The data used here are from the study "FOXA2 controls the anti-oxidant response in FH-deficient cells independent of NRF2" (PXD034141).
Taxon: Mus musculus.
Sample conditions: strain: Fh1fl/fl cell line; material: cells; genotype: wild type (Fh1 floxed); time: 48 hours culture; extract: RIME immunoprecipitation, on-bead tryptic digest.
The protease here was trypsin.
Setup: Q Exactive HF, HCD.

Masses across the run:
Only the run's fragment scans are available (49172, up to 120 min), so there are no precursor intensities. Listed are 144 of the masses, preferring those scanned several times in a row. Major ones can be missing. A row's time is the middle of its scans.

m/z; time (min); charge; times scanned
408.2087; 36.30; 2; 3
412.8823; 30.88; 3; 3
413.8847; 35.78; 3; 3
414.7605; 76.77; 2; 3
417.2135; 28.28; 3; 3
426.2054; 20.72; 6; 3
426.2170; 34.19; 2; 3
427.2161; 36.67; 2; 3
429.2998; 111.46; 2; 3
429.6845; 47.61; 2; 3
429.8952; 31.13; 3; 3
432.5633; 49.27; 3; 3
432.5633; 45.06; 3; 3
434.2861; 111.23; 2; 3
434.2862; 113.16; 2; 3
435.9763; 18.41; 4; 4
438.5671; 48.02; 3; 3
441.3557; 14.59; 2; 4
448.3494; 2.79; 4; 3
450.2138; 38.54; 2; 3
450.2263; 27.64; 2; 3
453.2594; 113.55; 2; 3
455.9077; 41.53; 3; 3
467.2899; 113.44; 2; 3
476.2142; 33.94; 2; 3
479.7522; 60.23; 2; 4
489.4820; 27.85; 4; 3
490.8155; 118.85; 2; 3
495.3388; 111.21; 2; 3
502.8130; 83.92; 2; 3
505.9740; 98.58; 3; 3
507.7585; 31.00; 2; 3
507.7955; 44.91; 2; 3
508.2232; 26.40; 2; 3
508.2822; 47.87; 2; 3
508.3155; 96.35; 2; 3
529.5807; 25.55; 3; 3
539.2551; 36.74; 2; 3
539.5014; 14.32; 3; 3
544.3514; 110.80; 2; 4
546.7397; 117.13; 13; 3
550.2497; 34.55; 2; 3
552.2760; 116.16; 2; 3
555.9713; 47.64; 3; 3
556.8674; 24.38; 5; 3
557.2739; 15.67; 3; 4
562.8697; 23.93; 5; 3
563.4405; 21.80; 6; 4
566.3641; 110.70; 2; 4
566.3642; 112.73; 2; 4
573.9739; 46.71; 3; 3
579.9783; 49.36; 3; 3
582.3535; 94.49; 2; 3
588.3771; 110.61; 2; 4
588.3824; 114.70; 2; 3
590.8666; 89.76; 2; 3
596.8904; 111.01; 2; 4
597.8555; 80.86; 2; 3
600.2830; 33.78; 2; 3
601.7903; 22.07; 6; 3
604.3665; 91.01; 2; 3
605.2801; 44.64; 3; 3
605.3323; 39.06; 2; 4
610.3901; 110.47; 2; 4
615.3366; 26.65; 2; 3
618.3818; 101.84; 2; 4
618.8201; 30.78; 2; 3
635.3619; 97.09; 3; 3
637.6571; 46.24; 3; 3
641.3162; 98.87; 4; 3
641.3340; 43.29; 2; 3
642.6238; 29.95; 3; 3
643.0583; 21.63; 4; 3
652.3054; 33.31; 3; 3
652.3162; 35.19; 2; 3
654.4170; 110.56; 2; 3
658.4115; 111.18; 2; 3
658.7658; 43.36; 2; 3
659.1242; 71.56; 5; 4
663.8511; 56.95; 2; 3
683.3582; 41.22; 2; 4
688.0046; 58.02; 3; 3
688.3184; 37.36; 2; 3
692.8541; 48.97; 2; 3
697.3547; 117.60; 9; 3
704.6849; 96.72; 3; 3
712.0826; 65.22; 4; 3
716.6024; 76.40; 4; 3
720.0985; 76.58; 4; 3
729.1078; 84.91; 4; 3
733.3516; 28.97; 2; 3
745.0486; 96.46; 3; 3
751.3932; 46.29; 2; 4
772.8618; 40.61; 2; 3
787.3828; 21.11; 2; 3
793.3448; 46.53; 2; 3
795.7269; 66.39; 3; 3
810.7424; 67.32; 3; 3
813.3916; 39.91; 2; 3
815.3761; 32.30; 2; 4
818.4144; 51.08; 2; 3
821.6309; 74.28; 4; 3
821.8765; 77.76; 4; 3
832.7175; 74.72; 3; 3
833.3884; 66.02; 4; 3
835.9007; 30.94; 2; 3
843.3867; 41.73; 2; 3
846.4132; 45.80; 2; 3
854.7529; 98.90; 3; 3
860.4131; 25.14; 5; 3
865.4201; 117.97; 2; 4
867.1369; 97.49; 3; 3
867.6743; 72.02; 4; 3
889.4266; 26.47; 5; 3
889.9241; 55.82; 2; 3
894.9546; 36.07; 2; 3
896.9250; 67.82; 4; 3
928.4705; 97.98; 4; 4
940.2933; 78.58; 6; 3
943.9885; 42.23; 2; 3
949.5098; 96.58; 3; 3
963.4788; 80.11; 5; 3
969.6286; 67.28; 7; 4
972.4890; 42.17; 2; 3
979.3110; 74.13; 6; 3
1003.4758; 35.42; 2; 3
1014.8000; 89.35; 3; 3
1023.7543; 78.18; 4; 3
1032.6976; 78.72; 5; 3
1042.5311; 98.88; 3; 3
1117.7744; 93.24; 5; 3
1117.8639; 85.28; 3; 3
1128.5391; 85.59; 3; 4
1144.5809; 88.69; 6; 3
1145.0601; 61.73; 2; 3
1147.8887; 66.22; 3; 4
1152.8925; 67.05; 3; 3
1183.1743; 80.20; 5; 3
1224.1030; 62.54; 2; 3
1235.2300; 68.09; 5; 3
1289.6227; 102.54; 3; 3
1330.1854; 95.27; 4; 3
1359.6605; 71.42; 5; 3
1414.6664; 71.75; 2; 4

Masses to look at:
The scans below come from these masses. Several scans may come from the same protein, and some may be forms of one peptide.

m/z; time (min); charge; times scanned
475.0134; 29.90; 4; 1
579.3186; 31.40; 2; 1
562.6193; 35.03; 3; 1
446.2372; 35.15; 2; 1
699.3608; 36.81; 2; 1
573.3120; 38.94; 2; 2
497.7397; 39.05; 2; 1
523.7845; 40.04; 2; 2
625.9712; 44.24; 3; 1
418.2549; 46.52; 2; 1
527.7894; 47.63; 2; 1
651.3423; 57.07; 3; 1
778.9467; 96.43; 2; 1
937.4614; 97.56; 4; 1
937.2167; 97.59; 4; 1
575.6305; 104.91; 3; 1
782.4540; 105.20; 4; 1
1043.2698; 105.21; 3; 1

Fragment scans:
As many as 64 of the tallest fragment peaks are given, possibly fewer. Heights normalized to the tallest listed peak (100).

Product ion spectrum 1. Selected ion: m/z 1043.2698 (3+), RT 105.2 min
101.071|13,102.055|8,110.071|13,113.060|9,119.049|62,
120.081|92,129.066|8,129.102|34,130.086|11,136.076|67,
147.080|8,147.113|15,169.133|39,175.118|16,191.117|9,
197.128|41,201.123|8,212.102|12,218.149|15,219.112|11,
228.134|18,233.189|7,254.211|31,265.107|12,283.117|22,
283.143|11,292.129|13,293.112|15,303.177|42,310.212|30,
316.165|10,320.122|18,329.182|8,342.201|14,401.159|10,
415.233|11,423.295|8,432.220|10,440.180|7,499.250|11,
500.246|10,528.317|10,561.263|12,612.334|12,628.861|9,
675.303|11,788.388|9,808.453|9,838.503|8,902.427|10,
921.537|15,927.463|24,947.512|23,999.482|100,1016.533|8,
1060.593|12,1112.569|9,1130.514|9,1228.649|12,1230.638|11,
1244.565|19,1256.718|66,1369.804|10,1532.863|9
Assignments:
147.113,y1 +K
947.512,y9
1060.593,y10 +I
1256.718,y12 +PV
628.861,y12++
1369.804,y13 +L
1532.863,y14 +Y
219.112,b2 +FA
316.165,b3 +P
415.233,b4 +V
528.317,b5 +L
129.102,y1-H2O
130.086,y1-NH3
191.117,a2
310.212,int. PVL
342.201,int. IID
423.295,int. PVLI
101.071,immonium Q
102.055,immonium E
120.081,immonium F
136.076,immonium Y
Plausible peptides:
1. FAPVLINAAEIIIDIYLPVIGQSSVVDKK at M+2, probability 0.85
From: U3 small nucleolar RNA-associated protein 15 homolog (Utp15, Q8C7V3)

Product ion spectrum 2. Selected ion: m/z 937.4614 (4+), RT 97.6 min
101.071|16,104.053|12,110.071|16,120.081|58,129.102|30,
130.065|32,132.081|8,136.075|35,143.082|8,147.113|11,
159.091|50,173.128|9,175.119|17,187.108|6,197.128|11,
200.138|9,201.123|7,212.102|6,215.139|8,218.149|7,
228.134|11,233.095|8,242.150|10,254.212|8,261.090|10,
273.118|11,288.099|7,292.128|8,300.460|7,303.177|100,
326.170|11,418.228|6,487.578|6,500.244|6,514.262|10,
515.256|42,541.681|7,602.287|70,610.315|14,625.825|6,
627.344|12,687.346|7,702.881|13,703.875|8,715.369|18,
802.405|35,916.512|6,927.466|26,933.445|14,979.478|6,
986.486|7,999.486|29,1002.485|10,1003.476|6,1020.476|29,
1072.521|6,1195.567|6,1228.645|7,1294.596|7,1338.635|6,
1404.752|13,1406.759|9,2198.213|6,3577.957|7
Assignments:
175.119,y1 +R
303.177,y2 +Q
515.256,y4 +PD
602.287,y5 +S
715.369,y6 +L
802.405,y7 +S
933.445,y8 +M
1020.476,y9 +S
273.118,b3 +TGN
610.315,b6-H2O
1072.521,b10-H2O
143.082,int. AA
173.128,int. SL-CO
197.128,int. TL-H2O
200.138,int. NL-CO
201.123,int. SL
215.139,int. TL
228.134,int. NL
242.150,int. GAL
101.071,immonium Q
104.053,immonium M
110.071,immonium H
136.075,immonium Y
159.091,immonium W
Plausible peptides:
1. TGNLQ[Deamidated]LYDLASGTLLETIAAHDGALWSMSLSPDQR at M+1, probability 0.70
2. TGN[Deamidated]LQLYDLASGTLLETIAAHDGALWSMSLSPDQR at M+1, probability 0.05
From: WD repeat-containing protein 3 (Wdr3, Q8BHB4), if the peptide is right

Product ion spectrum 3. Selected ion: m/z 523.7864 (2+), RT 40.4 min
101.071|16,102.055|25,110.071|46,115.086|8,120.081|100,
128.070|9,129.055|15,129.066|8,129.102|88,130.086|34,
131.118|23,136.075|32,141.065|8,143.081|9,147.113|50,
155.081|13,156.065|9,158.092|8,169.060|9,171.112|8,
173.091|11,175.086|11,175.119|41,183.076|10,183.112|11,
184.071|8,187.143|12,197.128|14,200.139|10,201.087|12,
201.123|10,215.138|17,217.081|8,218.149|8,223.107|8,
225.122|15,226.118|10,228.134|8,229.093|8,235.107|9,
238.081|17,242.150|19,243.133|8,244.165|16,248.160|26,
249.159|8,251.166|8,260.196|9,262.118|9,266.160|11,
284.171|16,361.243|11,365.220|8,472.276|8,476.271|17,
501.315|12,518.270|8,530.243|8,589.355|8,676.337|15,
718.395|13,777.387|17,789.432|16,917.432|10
Assignments:
147.113,y1 +K
248.160,y2 +T
361.243,y3 +L
476.271,y4 +D
589.355,y5 +L
718.395,y6 +E
242.150,b2 +LQ
129.102,y1-H2O
130.086,y1-NH3
225.122,b2-NH3
101.071,immonium Q
102.055,immonium E
Plausible peptides:
1. LQSELDLTK, probability 0.99
From: Family with sequence similarity 184, member A (Fam184a, E9PW83)

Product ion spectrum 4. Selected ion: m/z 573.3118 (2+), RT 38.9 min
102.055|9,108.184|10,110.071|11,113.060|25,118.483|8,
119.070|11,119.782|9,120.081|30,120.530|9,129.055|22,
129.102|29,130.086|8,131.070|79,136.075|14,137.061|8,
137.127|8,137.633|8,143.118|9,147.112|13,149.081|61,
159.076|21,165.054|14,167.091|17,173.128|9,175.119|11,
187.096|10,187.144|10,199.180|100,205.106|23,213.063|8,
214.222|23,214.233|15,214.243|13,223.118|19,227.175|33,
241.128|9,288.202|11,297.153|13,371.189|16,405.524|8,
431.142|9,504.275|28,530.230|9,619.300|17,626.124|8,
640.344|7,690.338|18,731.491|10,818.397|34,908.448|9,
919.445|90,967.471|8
Assignments:
175.119,y1 +R
288.202,y2 +L
504.275,y4 +SE
619.300,y5 +D
690.338,y6 +A
818.397,y8 +GA
919.445,y9 +T
227.175,b2 +LI
199.180,a2
102.055,immonium E
Plausible peptides:
1. LITGAADSELR, probability 0.99
From: WD repeat-containing protein 3 (Wdr3, Q8BHB4)

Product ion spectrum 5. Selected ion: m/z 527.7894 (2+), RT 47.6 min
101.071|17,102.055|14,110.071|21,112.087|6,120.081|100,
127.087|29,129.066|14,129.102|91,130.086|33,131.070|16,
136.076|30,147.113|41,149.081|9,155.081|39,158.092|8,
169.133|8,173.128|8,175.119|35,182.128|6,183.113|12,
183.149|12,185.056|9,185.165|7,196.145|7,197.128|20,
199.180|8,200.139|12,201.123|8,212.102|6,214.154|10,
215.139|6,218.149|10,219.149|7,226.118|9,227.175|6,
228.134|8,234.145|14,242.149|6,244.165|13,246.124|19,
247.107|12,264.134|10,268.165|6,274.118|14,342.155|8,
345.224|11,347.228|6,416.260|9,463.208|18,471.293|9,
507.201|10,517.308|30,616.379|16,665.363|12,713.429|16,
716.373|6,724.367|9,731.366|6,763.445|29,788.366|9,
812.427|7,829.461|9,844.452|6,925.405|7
Assignments:
175.119,y1 +R
345.224,y3 +GL
416.260,y4 +A
517.308,y5 +T
616.379,y6 +V
763.445,y7 +F
158.092,y1-NH3
274.118,b2-H2O
101.071,a1
264.134,a2
242.149,int. AGL
112.087,immonium R-NH3
120.081,immonium F
136.076,immonium Y
Plausible peptides:
1. QYFVTAGLR, probability 0.99
From: WD repeat-containing protein 76 (Wdr76, A6PWY4)

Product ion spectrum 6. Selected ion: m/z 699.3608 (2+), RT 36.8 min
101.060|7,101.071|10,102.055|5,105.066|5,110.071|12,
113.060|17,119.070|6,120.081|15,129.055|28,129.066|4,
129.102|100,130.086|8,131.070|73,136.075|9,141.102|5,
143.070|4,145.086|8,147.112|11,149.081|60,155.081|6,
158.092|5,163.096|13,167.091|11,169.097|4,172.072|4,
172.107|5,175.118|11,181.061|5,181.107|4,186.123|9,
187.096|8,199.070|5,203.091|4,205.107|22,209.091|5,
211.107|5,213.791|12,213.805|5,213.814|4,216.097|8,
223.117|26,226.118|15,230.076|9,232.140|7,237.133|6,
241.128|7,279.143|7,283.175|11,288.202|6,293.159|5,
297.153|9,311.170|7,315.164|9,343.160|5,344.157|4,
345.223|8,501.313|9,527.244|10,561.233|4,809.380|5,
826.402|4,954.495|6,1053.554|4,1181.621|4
Assignments:
175.118,y1 +R
288.202,y2 +L
954.495,y8
1181.621,y10 +QV
216.097,b2 +SQ
344.157,b3 +Q
158.092,y1-NH3
199.070,b2-NH3
101.071,immonium Q
102.055,immonium E
110.071,immonium H
Plausible peptides:
1. SQQVSHLAEELR at M+1, probability 0.50
From: Centrosomal protein of 295 kDa (Cep295, Q8BQ48), if the peptide is right

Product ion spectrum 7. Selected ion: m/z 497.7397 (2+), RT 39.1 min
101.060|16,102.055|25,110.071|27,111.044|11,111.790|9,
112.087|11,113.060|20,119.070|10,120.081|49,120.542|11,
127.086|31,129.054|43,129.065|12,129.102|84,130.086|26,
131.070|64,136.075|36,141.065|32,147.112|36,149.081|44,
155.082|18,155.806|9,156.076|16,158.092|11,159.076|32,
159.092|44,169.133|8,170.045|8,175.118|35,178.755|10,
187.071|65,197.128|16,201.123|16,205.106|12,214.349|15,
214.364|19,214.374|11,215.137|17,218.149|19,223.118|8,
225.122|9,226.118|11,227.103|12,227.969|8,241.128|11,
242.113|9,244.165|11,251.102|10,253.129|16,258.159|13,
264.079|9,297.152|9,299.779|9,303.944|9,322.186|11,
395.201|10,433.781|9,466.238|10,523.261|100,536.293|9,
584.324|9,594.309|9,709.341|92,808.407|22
Assignments:
175.118,y1 +R
395.201,y3 +GY
466.238,y4 +A
523.261,y5 +G
709.341,y6 +W
808.407,y7 +V
187.071,b2 +GE
158.092,y1-NH3
159.076,a2
102.055,immonium E
112.087,immonium R-NH3
136.075,immonium Y
159.092,immonium W
Plausible peptides:
1. GEVWGAGYR, probability 0.99
From: Thyroid receptor-interacting protein 6 (Trip6, Q9Z1Y4)

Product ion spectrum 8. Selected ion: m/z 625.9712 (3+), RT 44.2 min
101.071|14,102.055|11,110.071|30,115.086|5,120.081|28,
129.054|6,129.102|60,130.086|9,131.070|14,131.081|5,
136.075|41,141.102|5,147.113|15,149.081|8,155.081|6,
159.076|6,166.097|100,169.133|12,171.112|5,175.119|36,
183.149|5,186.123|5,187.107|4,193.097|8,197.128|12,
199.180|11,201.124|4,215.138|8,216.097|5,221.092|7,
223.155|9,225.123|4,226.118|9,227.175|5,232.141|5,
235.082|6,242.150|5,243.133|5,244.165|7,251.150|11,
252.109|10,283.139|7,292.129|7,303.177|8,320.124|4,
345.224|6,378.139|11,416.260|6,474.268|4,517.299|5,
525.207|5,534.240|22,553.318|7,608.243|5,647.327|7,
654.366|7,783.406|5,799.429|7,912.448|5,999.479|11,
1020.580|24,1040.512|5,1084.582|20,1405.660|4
Assignments:
175.119,y1 +R
303.177,y2 +Q
416.260,y3 +I
553.318,y4 +H
654.366,y5 +T
783.406,y6 +E
912.448,y7 +E
1040.512,y8 +Q
378.139,b3 +[Gln->pyro-Glu]-QEH
525.207,b4 +F
608.243,b5-H2O
101.071,immonium Q
102.055,immonium E
110.071,immonium H
120.081,immonium F
Plausible peptides:
1. [Gln->pyro-Glu]-QEHFTPLQEETHIQR, probability 0.99
From: Centrosomal protein of 295 kDa (Cep295, Q8BQ48)

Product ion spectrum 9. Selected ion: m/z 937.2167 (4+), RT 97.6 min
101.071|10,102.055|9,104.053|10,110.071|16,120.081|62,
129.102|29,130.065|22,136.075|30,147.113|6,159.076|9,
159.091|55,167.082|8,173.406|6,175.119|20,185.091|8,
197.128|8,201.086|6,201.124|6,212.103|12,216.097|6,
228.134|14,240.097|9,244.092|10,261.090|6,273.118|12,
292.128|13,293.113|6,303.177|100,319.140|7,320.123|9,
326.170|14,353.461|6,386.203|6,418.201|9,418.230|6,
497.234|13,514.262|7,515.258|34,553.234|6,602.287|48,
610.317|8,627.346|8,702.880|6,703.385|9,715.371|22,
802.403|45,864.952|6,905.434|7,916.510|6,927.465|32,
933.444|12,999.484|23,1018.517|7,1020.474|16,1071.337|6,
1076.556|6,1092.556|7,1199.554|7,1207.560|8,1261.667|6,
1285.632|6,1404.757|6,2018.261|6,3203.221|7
Assignments:
175.119,y1 +R
303.177,y2 +Q
418.201,y3 +D
515.258,y4 +P
602.287,y5 +S
715.371,y6 +L
802.403,y7 +S
933.444,y8 +M
1020.474,y9 +S
159.076,b2 +TG
273.118,b3 +N
386.203,b4 +L
514.262,b5 +Q
627.346,b6 +L
905.434,b8 +YD
1018.517,b9 +L
497.234,b5-NH3
610.317,b6-NH3
167.082,int. SP-H2O
185.091,int. SP
201.124,int. SL
216.097,int. ASG
228.134,int. NL
244.092,int. DQ
101.071,immonium Q
102.055,immonium E
104.053,immonium M
110.071,immonium H
136.075,immonium Y
159.091,immonium W
Plausible peptides:
1. TGNLQLYDLASGTLLETIAAHDGALWSMSLSPDQR at M+1, probability 0.90
From: WD repeat-containing protein 3 (Wdr3, Q8BHB4)

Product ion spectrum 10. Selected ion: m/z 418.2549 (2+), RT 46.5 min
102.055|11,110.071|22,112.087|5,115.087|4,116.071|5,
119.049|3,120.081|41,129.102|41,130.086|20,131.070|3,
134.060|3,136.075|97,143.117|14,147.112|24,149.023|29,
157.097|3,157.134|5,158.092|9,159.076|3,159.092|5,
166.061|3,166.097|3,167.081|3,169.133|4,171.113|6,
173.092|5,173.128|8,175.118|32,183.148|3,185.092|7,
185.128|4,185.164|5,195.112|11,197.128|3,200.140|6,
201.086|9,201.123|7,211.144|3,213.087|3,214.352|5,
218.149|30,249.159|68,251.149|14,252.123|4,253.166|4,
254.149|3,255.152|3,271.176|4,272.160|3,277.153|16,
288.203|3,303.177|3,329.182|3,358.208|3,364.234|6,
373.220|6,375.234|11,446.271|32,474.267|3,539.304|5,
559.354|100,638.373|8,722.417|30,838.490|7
Assignments:
175.118,y1 +R
288.203,y2 +L
375.234,y3 +S
446.271,y4 +A
559.354,y5 +L
722.417,y6 +Y
277.153,b2 +LY
158.092,y1-NH3
271.176,y2-NH3
358.208,y3-NH3
249.159,a2
157.134,int. LA-CO
159.076,int. AS
173.128,int. SL-CO
185.128,int. LA
201.123,int. SL
254.149,int. LAS-H2O
272.160,int. LAS
112.087,immonium R-NH3
136.075,immonium Y
Plausible peptides:
1. LYLASLR, probability 0.99
From: Centrosomal protein of 295 kDa (Cep295, Q8BQ48)

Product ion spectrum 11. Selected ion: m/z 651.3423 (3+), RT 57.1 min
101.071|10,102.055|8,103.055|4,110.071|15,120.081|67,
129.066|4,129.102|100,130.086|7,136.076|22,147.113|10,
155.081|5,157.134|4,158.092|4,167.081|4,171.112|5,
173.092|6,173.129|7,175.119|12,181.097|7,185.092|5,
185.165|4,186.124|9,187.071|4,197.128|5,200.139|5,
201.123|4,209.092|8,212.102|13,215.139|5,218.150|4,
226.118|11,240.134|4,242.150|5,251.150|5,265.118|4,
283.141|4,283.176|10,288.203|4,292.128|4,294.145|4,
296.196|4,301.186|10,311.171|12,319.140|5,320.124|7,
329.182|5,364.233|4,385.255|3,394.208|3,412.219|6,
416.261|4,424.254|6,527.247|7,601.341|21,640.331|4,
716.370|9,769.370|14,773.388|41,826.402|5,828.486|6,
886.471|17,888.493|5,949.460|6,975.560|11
Assignments:
175.119,y1 +R
288.203,y2 +L
416.261,y3 +Q
601.341,y5 +GQ
716.370,y6 +D
773.388,y7 +G
886.471,y8 +L
212.102,b2 +NP
311.171,b3 +V
424.254,b4 +L
640.331,b6 +SE
769.370,b7 +E
158.092,y1-NH3
294.145,b3-NH3
949.460,b9-H2O
283.176,a3
101.071,immonium Q
102.055,immonium E
Plausible peptides:
1. NPVLSEEPTVLGDGQQLR, probability 0.99
From: Spindle and centriole-associated protein 1 (Spice1, Q8C804)

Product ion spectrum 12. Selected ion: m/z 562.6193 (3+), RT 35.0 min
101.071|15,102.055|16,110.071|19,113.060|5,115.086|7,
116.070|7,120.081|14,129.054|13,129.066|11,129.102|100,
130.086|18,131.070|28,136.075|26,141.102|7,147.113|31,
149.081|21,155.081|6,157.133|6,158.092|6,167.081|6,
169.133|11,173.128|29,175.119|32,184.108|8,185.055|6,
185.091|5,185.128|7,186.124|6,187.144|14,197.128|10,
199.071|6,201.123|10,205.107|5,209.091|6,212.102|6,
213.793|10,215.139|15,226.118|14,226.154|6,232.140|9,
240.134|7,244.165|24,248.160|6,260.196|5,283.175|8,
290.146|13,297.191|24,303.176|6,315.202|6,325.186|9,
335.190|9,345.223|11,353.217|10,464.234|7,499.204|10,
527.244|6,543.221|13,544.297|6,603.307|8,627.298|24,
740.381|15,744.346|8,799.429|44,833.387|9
Assignments:
147.113,y1 +K
248.160,y2 +T
335.190,y3 +S
464.234,y4 +E
627.298,y5 +Y
740.381,y6 +L
201.123,b2 +SL
833.387,b7
129.102,y1-H2O
130.086,y1-NH3
116.070,y2-NH3++
173.128,a2
101.071,immonium Q
102.055,immonium E
110.071,immonium H
136.075,immonium Y
Plausible peptides:
1. SLHHTQELLYESTK, probability 0.99
From: Coiled-coil domain-containing protein 77 (Ccdc77, Q9CZH8)

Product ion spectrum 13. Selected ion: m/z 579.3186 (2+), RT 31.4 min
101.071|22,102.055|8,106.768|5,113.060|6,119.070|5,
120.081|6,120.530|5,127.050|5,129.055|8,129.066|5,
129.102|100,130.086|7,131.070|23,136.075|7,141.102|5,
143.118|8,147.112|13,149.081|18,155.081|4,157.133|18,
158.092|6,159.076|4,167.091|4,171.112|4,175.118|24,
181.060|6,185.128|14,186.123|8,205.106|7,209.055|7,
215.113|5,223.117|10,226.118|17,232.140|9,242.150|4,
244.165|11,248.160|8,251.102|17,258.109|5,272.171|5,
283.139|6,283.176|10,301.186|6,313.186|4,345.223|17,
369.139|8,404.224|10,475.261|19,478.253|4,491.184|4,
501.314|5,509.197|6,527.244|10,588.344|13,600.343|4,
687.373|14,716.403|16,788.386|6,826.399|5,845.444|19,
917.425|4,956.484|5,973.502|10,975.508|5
Assignments:
175.118,y1 +R
404.224,y3 +TQ
475.261,y4 +A
588.344,y5 +L
716.403,y6 +Q
845.444,y7 +E
973.502,y8 +Q
185.128,b2 +AL
313.186,b3 +Q
158.092,y1-NH3
956.484,y8-NH3
478.253,y8-H2O++
157.133,a2
101.071,immonium Q
102.055,immonium E
Plausible peptides:
1. ALQEQLATQR, probability 0.99
From: Centrosomal protein of 295 kDa (Cep295, Q8BQ48)

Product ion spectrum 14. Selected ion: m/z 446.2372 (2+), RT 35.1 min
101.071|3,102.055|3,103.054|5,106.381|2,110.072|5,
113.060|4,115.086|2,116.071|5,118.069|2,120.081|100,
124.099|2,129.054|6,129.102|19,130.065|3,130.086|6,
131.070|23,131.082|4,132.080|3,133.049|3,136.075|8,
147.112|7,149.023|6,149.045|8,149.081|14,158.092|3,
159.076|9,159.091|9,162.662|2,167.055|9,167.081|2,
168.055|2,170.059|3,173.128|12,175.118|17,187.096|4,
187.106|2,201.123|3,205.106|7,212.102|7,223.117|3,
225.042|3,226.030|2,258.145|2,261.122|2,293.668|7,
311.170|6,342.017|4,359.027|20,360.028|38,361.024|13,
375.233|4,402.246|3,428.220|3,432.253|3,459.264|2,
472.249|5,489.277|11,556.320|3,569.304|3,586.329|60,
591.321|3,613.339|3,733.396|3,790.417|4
Assignments:
175.118,y1 +R
375.233,y3 +VT
489.277,y4 +N
586.329,y5 +P
293.668,y5++
733.396,y6 +F
790.417,y7 +G
159.076,b2 +TG
158.092,y1-NH3
472.249,y4-NH3
569.304,y5-NH3
131.082,a2
173.128,int. VT-CO
201.123,int. VT
212.102,int. PN
311.170,int. PNV
120.081,immonium F
Plausible peptides:
1. TGFPNVTR, probability 0.99
From: Spindle and centriole-associated protein 1 (Spice1, Q8C804)

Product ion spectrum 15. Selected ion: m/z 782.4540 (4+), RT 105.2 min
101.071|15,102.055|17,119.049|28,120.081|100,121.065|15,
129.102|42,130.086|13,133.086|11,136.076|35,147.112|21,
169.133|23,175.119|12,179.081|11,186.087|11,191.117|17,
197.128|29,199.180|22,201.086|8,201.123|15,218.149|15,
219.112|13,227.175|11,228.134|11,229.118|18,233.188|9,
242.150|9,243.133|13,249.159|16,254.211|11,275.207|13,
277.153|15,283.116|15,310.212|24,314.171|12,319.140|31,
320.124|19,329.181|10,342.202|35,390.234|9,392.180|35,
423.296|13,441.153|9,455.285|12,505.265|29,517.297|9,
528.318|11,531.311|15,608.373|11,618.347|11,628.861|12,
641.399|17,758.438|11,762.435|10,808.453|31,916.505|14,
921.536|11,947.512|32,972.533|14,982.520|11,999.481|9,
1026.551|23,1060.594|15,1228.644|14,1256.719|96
Assignments:
147.112,y1 +K
275.207,y2 +K
390.234,y3 +D
762.435,y7
947.512,y9 +GQ
1060.594,y10 +I
1256.719,y12 +PV
628.861,y12++
219.112,b2 +FA
528.318,b5 +PVL
641.399,b6 +I
1026.551,b10
129.102,y1-H2O
130.086,y1-NH3
191.117,a2
310.212,int. PVL
314.171,int. AEI
342.202,int. IID
392.180,int. DIY
423.296,int. PVLI
455.285,int. IIID
505.265,int. IDIY
608.373,int. PVLINA
101.071,immonium Q
102.055,immonium E
120.081,immonium F
136.076,immonium Y
Plausible peptides:
1. FAPVLINAAEIIIDIYLPVIGQSSVVDKK at M+1, probability 0.90
From: U3 small nucleolar RNA-associated protein 15 homolog (Utp15, Q8C7V3)

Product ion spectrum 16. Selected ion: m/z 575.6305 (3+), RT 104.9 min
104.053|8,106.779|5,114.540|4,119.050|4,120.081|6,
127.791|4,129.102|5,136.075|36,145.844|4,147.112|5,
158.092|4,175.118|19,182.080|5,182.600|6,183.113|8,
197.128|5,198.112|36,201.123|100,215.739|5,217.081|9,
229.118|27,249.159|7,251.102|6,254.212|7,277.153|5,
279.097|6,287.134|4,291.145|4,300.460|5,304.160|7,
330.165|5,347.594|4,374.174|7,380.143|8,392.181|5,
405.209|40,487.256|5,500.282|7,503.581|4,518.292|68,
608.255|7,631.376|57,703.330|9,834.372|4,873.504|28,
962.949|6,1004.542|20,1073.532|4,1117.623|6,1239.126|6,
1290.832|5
Assignments:
175.118,y1 +R
304.160,y2 +E
405.209,y3 +T
518.292,y4 +L
631.376,y5 +I
873.504,y6 +K[Glutaryl]
1004.542,y7 +M
1117.623,y8 +L
229.118,b2 +DL
330.165,b3 +T
608.255,b5 +DY
158.092,y1-NH3
287.134,y2-NH3
500.282,y4-H2O
703.330,b6-H2O
834.372,b7-H2O
201.123,a2
217.081,int. TD
249.159,int. YL-CO
251.102,int. DY-CO
277.153,int. YL
279.097,int. DY
374.174,int. MK[Glutaryl]
380.143,int. TDY
392.181,int. DYL
487.256,int. LMK[Glutaryl]
104.053,immonium M
136.075,immonium Y
Plausible peptides:
1. DLTDYLMK[Glutaryl]ILTER, probability 0.90
From: Actin, cytoplasmic 2 (Actg1, P63260) (or a close relative)

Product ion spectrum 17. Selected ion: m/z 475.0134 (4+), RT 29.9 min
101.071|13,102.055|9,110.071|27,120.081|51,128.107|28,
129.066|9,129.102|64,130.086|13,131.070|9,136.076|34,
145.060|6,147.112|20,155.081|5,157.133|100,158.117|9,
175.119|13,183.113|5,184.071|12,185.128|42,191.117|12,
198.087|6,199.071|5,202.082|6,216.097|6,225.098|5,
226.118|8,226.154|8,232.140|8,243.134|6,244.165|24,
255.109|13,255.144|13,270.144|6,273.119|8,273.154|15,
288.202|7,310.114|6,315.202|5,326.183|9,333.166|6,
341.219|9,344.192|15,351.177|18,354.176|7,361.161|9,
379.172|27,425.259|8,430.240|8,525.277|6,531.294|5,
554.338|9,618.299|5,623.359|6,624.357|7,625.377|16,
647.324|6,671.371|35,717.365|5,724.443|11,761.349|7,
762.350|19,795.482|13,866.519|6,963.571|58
Assignments:
147.112,y1 +K
244.165,y2 +P
341.219,y3 +P
554.338,y5 +GR
625.377,y6 +A
724.443,y7 +V
795.482,y8 +A
866.519,y9 +A
963.571,y10 +P
671.371,y14++
185.128,b2 +AL
129.102,y1-H2O
130.086,y1-NH3
226.154,y2-H2O
157.133,a2
184.071,int. GSG-H2O
198.087,int. AGS-H2O
202.082,int. GSG
216.097,int. AGS
273.119,int. AGSG
379.172,int. PGSH
110.071,immonium H
Plausible peptides:
1. ALAGSGVPGSHPAAVAGRPPK, probability 0.99
From: RNA exonuclease 4 (Rexo4, Q6PAQ4)

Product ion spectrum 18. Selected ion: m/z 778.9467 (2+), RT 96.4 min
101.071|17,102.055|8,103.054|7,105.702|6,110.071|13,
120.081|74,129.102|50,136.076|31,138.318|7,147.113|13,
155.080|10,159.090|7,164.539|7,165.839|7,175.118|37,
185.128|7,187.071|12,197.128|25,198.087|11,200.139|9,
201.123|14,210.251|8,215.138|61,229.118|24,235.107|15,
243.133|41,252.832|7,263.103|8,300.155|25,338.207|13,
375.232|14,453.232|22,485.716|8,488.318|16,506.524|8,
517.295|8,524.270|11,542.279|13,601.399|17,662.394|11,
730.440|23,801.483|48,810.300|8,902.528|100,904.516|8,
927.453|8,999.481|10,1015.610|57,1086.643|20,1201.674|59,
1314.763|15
Assignments:
175.118,y1 +R
375.232,y3 +SL
488.318,y4 +L
601.399,y5 +I
730.440,y6 +E
801.483,y7 +A
902.528,y8 +T
1015.610,y9 +L
1086.643,y10 +A
1201.674,y11 +D
1314.763,y12 +I
243.133,b2 +EL
542.279,b5 +IDA
338.207,b3-H2O
453.232,b4-H2O
524.270,b5-H2O
102.055,a1
215.138,a2
185.128,int. AL
187.071,int. DA
201.123,int. LS
229.118,int. ID
300.155,int. IDA
Plausible peptides:
1. ELIDALTAEILSLR, probability 0.99
From: Spindle and centriole-associated protein 1 (Spice1, Q8C804)

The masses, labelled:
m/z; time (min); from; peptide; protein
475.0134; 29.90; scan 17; ALAGSGVPGSHPAAVAGRPPK; Rexo4
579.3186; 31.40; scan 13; ALQEQLATQR; Cep295
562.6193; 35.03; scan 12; SLHHTQELLYESTK; Ccdc77
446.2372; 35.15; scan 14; TGFPNVTR; Spice1
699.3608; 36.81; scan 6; SQQVSHLAEELR at M+1 (uncertain); Cep295, if the peptide is right
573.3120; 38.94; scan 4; LITGAADSELR; Wdr3
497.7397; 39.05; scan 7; GEVWGAGYR; Trip6
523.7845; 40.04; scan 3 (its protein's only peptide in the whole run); LQSELDLTK; Fam184a (rests on one peptide)
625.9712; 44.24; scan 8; [Gln->pyro-Glu]-QEHFTPLQEETHIQR; Cep295
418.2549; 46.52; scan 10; LYLASLR; Cep295
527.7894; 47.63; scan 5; QYFVTAGLR; Wdr76
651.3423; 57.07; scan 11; NPVLSEEPTVLGDGQQLR; Spice1
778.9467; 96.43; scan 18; ELIDALTAEILSLR; Spice1
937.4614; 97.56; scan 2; TGNLQ[Deamidated]LYDLASGTLLETIAAHDGALWSMSLSPDQR at M+1 (uncertain); Wdr3, if the peptide is right
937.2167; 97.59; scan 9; TGNLQLYDLASGTLLETIAAHDGALWSMSLSPDQR at M+1; Wdr3
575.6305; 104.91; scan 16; DLTDYLMK[Glutaryl]ILTER; Actg1 (or a close relative)
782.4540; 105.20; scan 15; FAPVLINAAEIIIDIYLPVIGQSSVVDKK at M+1; Utp15
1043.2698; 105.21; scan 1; FAPVLINAAEIIIDIYLPVIGQSSVVDKK at M+2; Utp15

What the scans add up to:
- Scans 4 and 9: 2 peptides of WD repeat-containing protein 3 (Wdr3, Q8BHB4). These scans cover residues 206-216 and 474-508 of its 942 residues. Scan 2 may belong here too.
- Scans 8, 10 and 13: 3 peptides of Centrosomal protein of 295 kDa (Cep295, Q8BQ48). These scans cover residues 84-90, 1113-1127 and 1306-1315 of its 2412 residues. Scan 6 may belong here too.
- Scans 11, 14 and 18: 3 peptides of Spindle and centriole-associated protein 1 (Spice1, Q8C804). These scans cover residues 130-137, 411-424 and 644-661 of its 860 residues.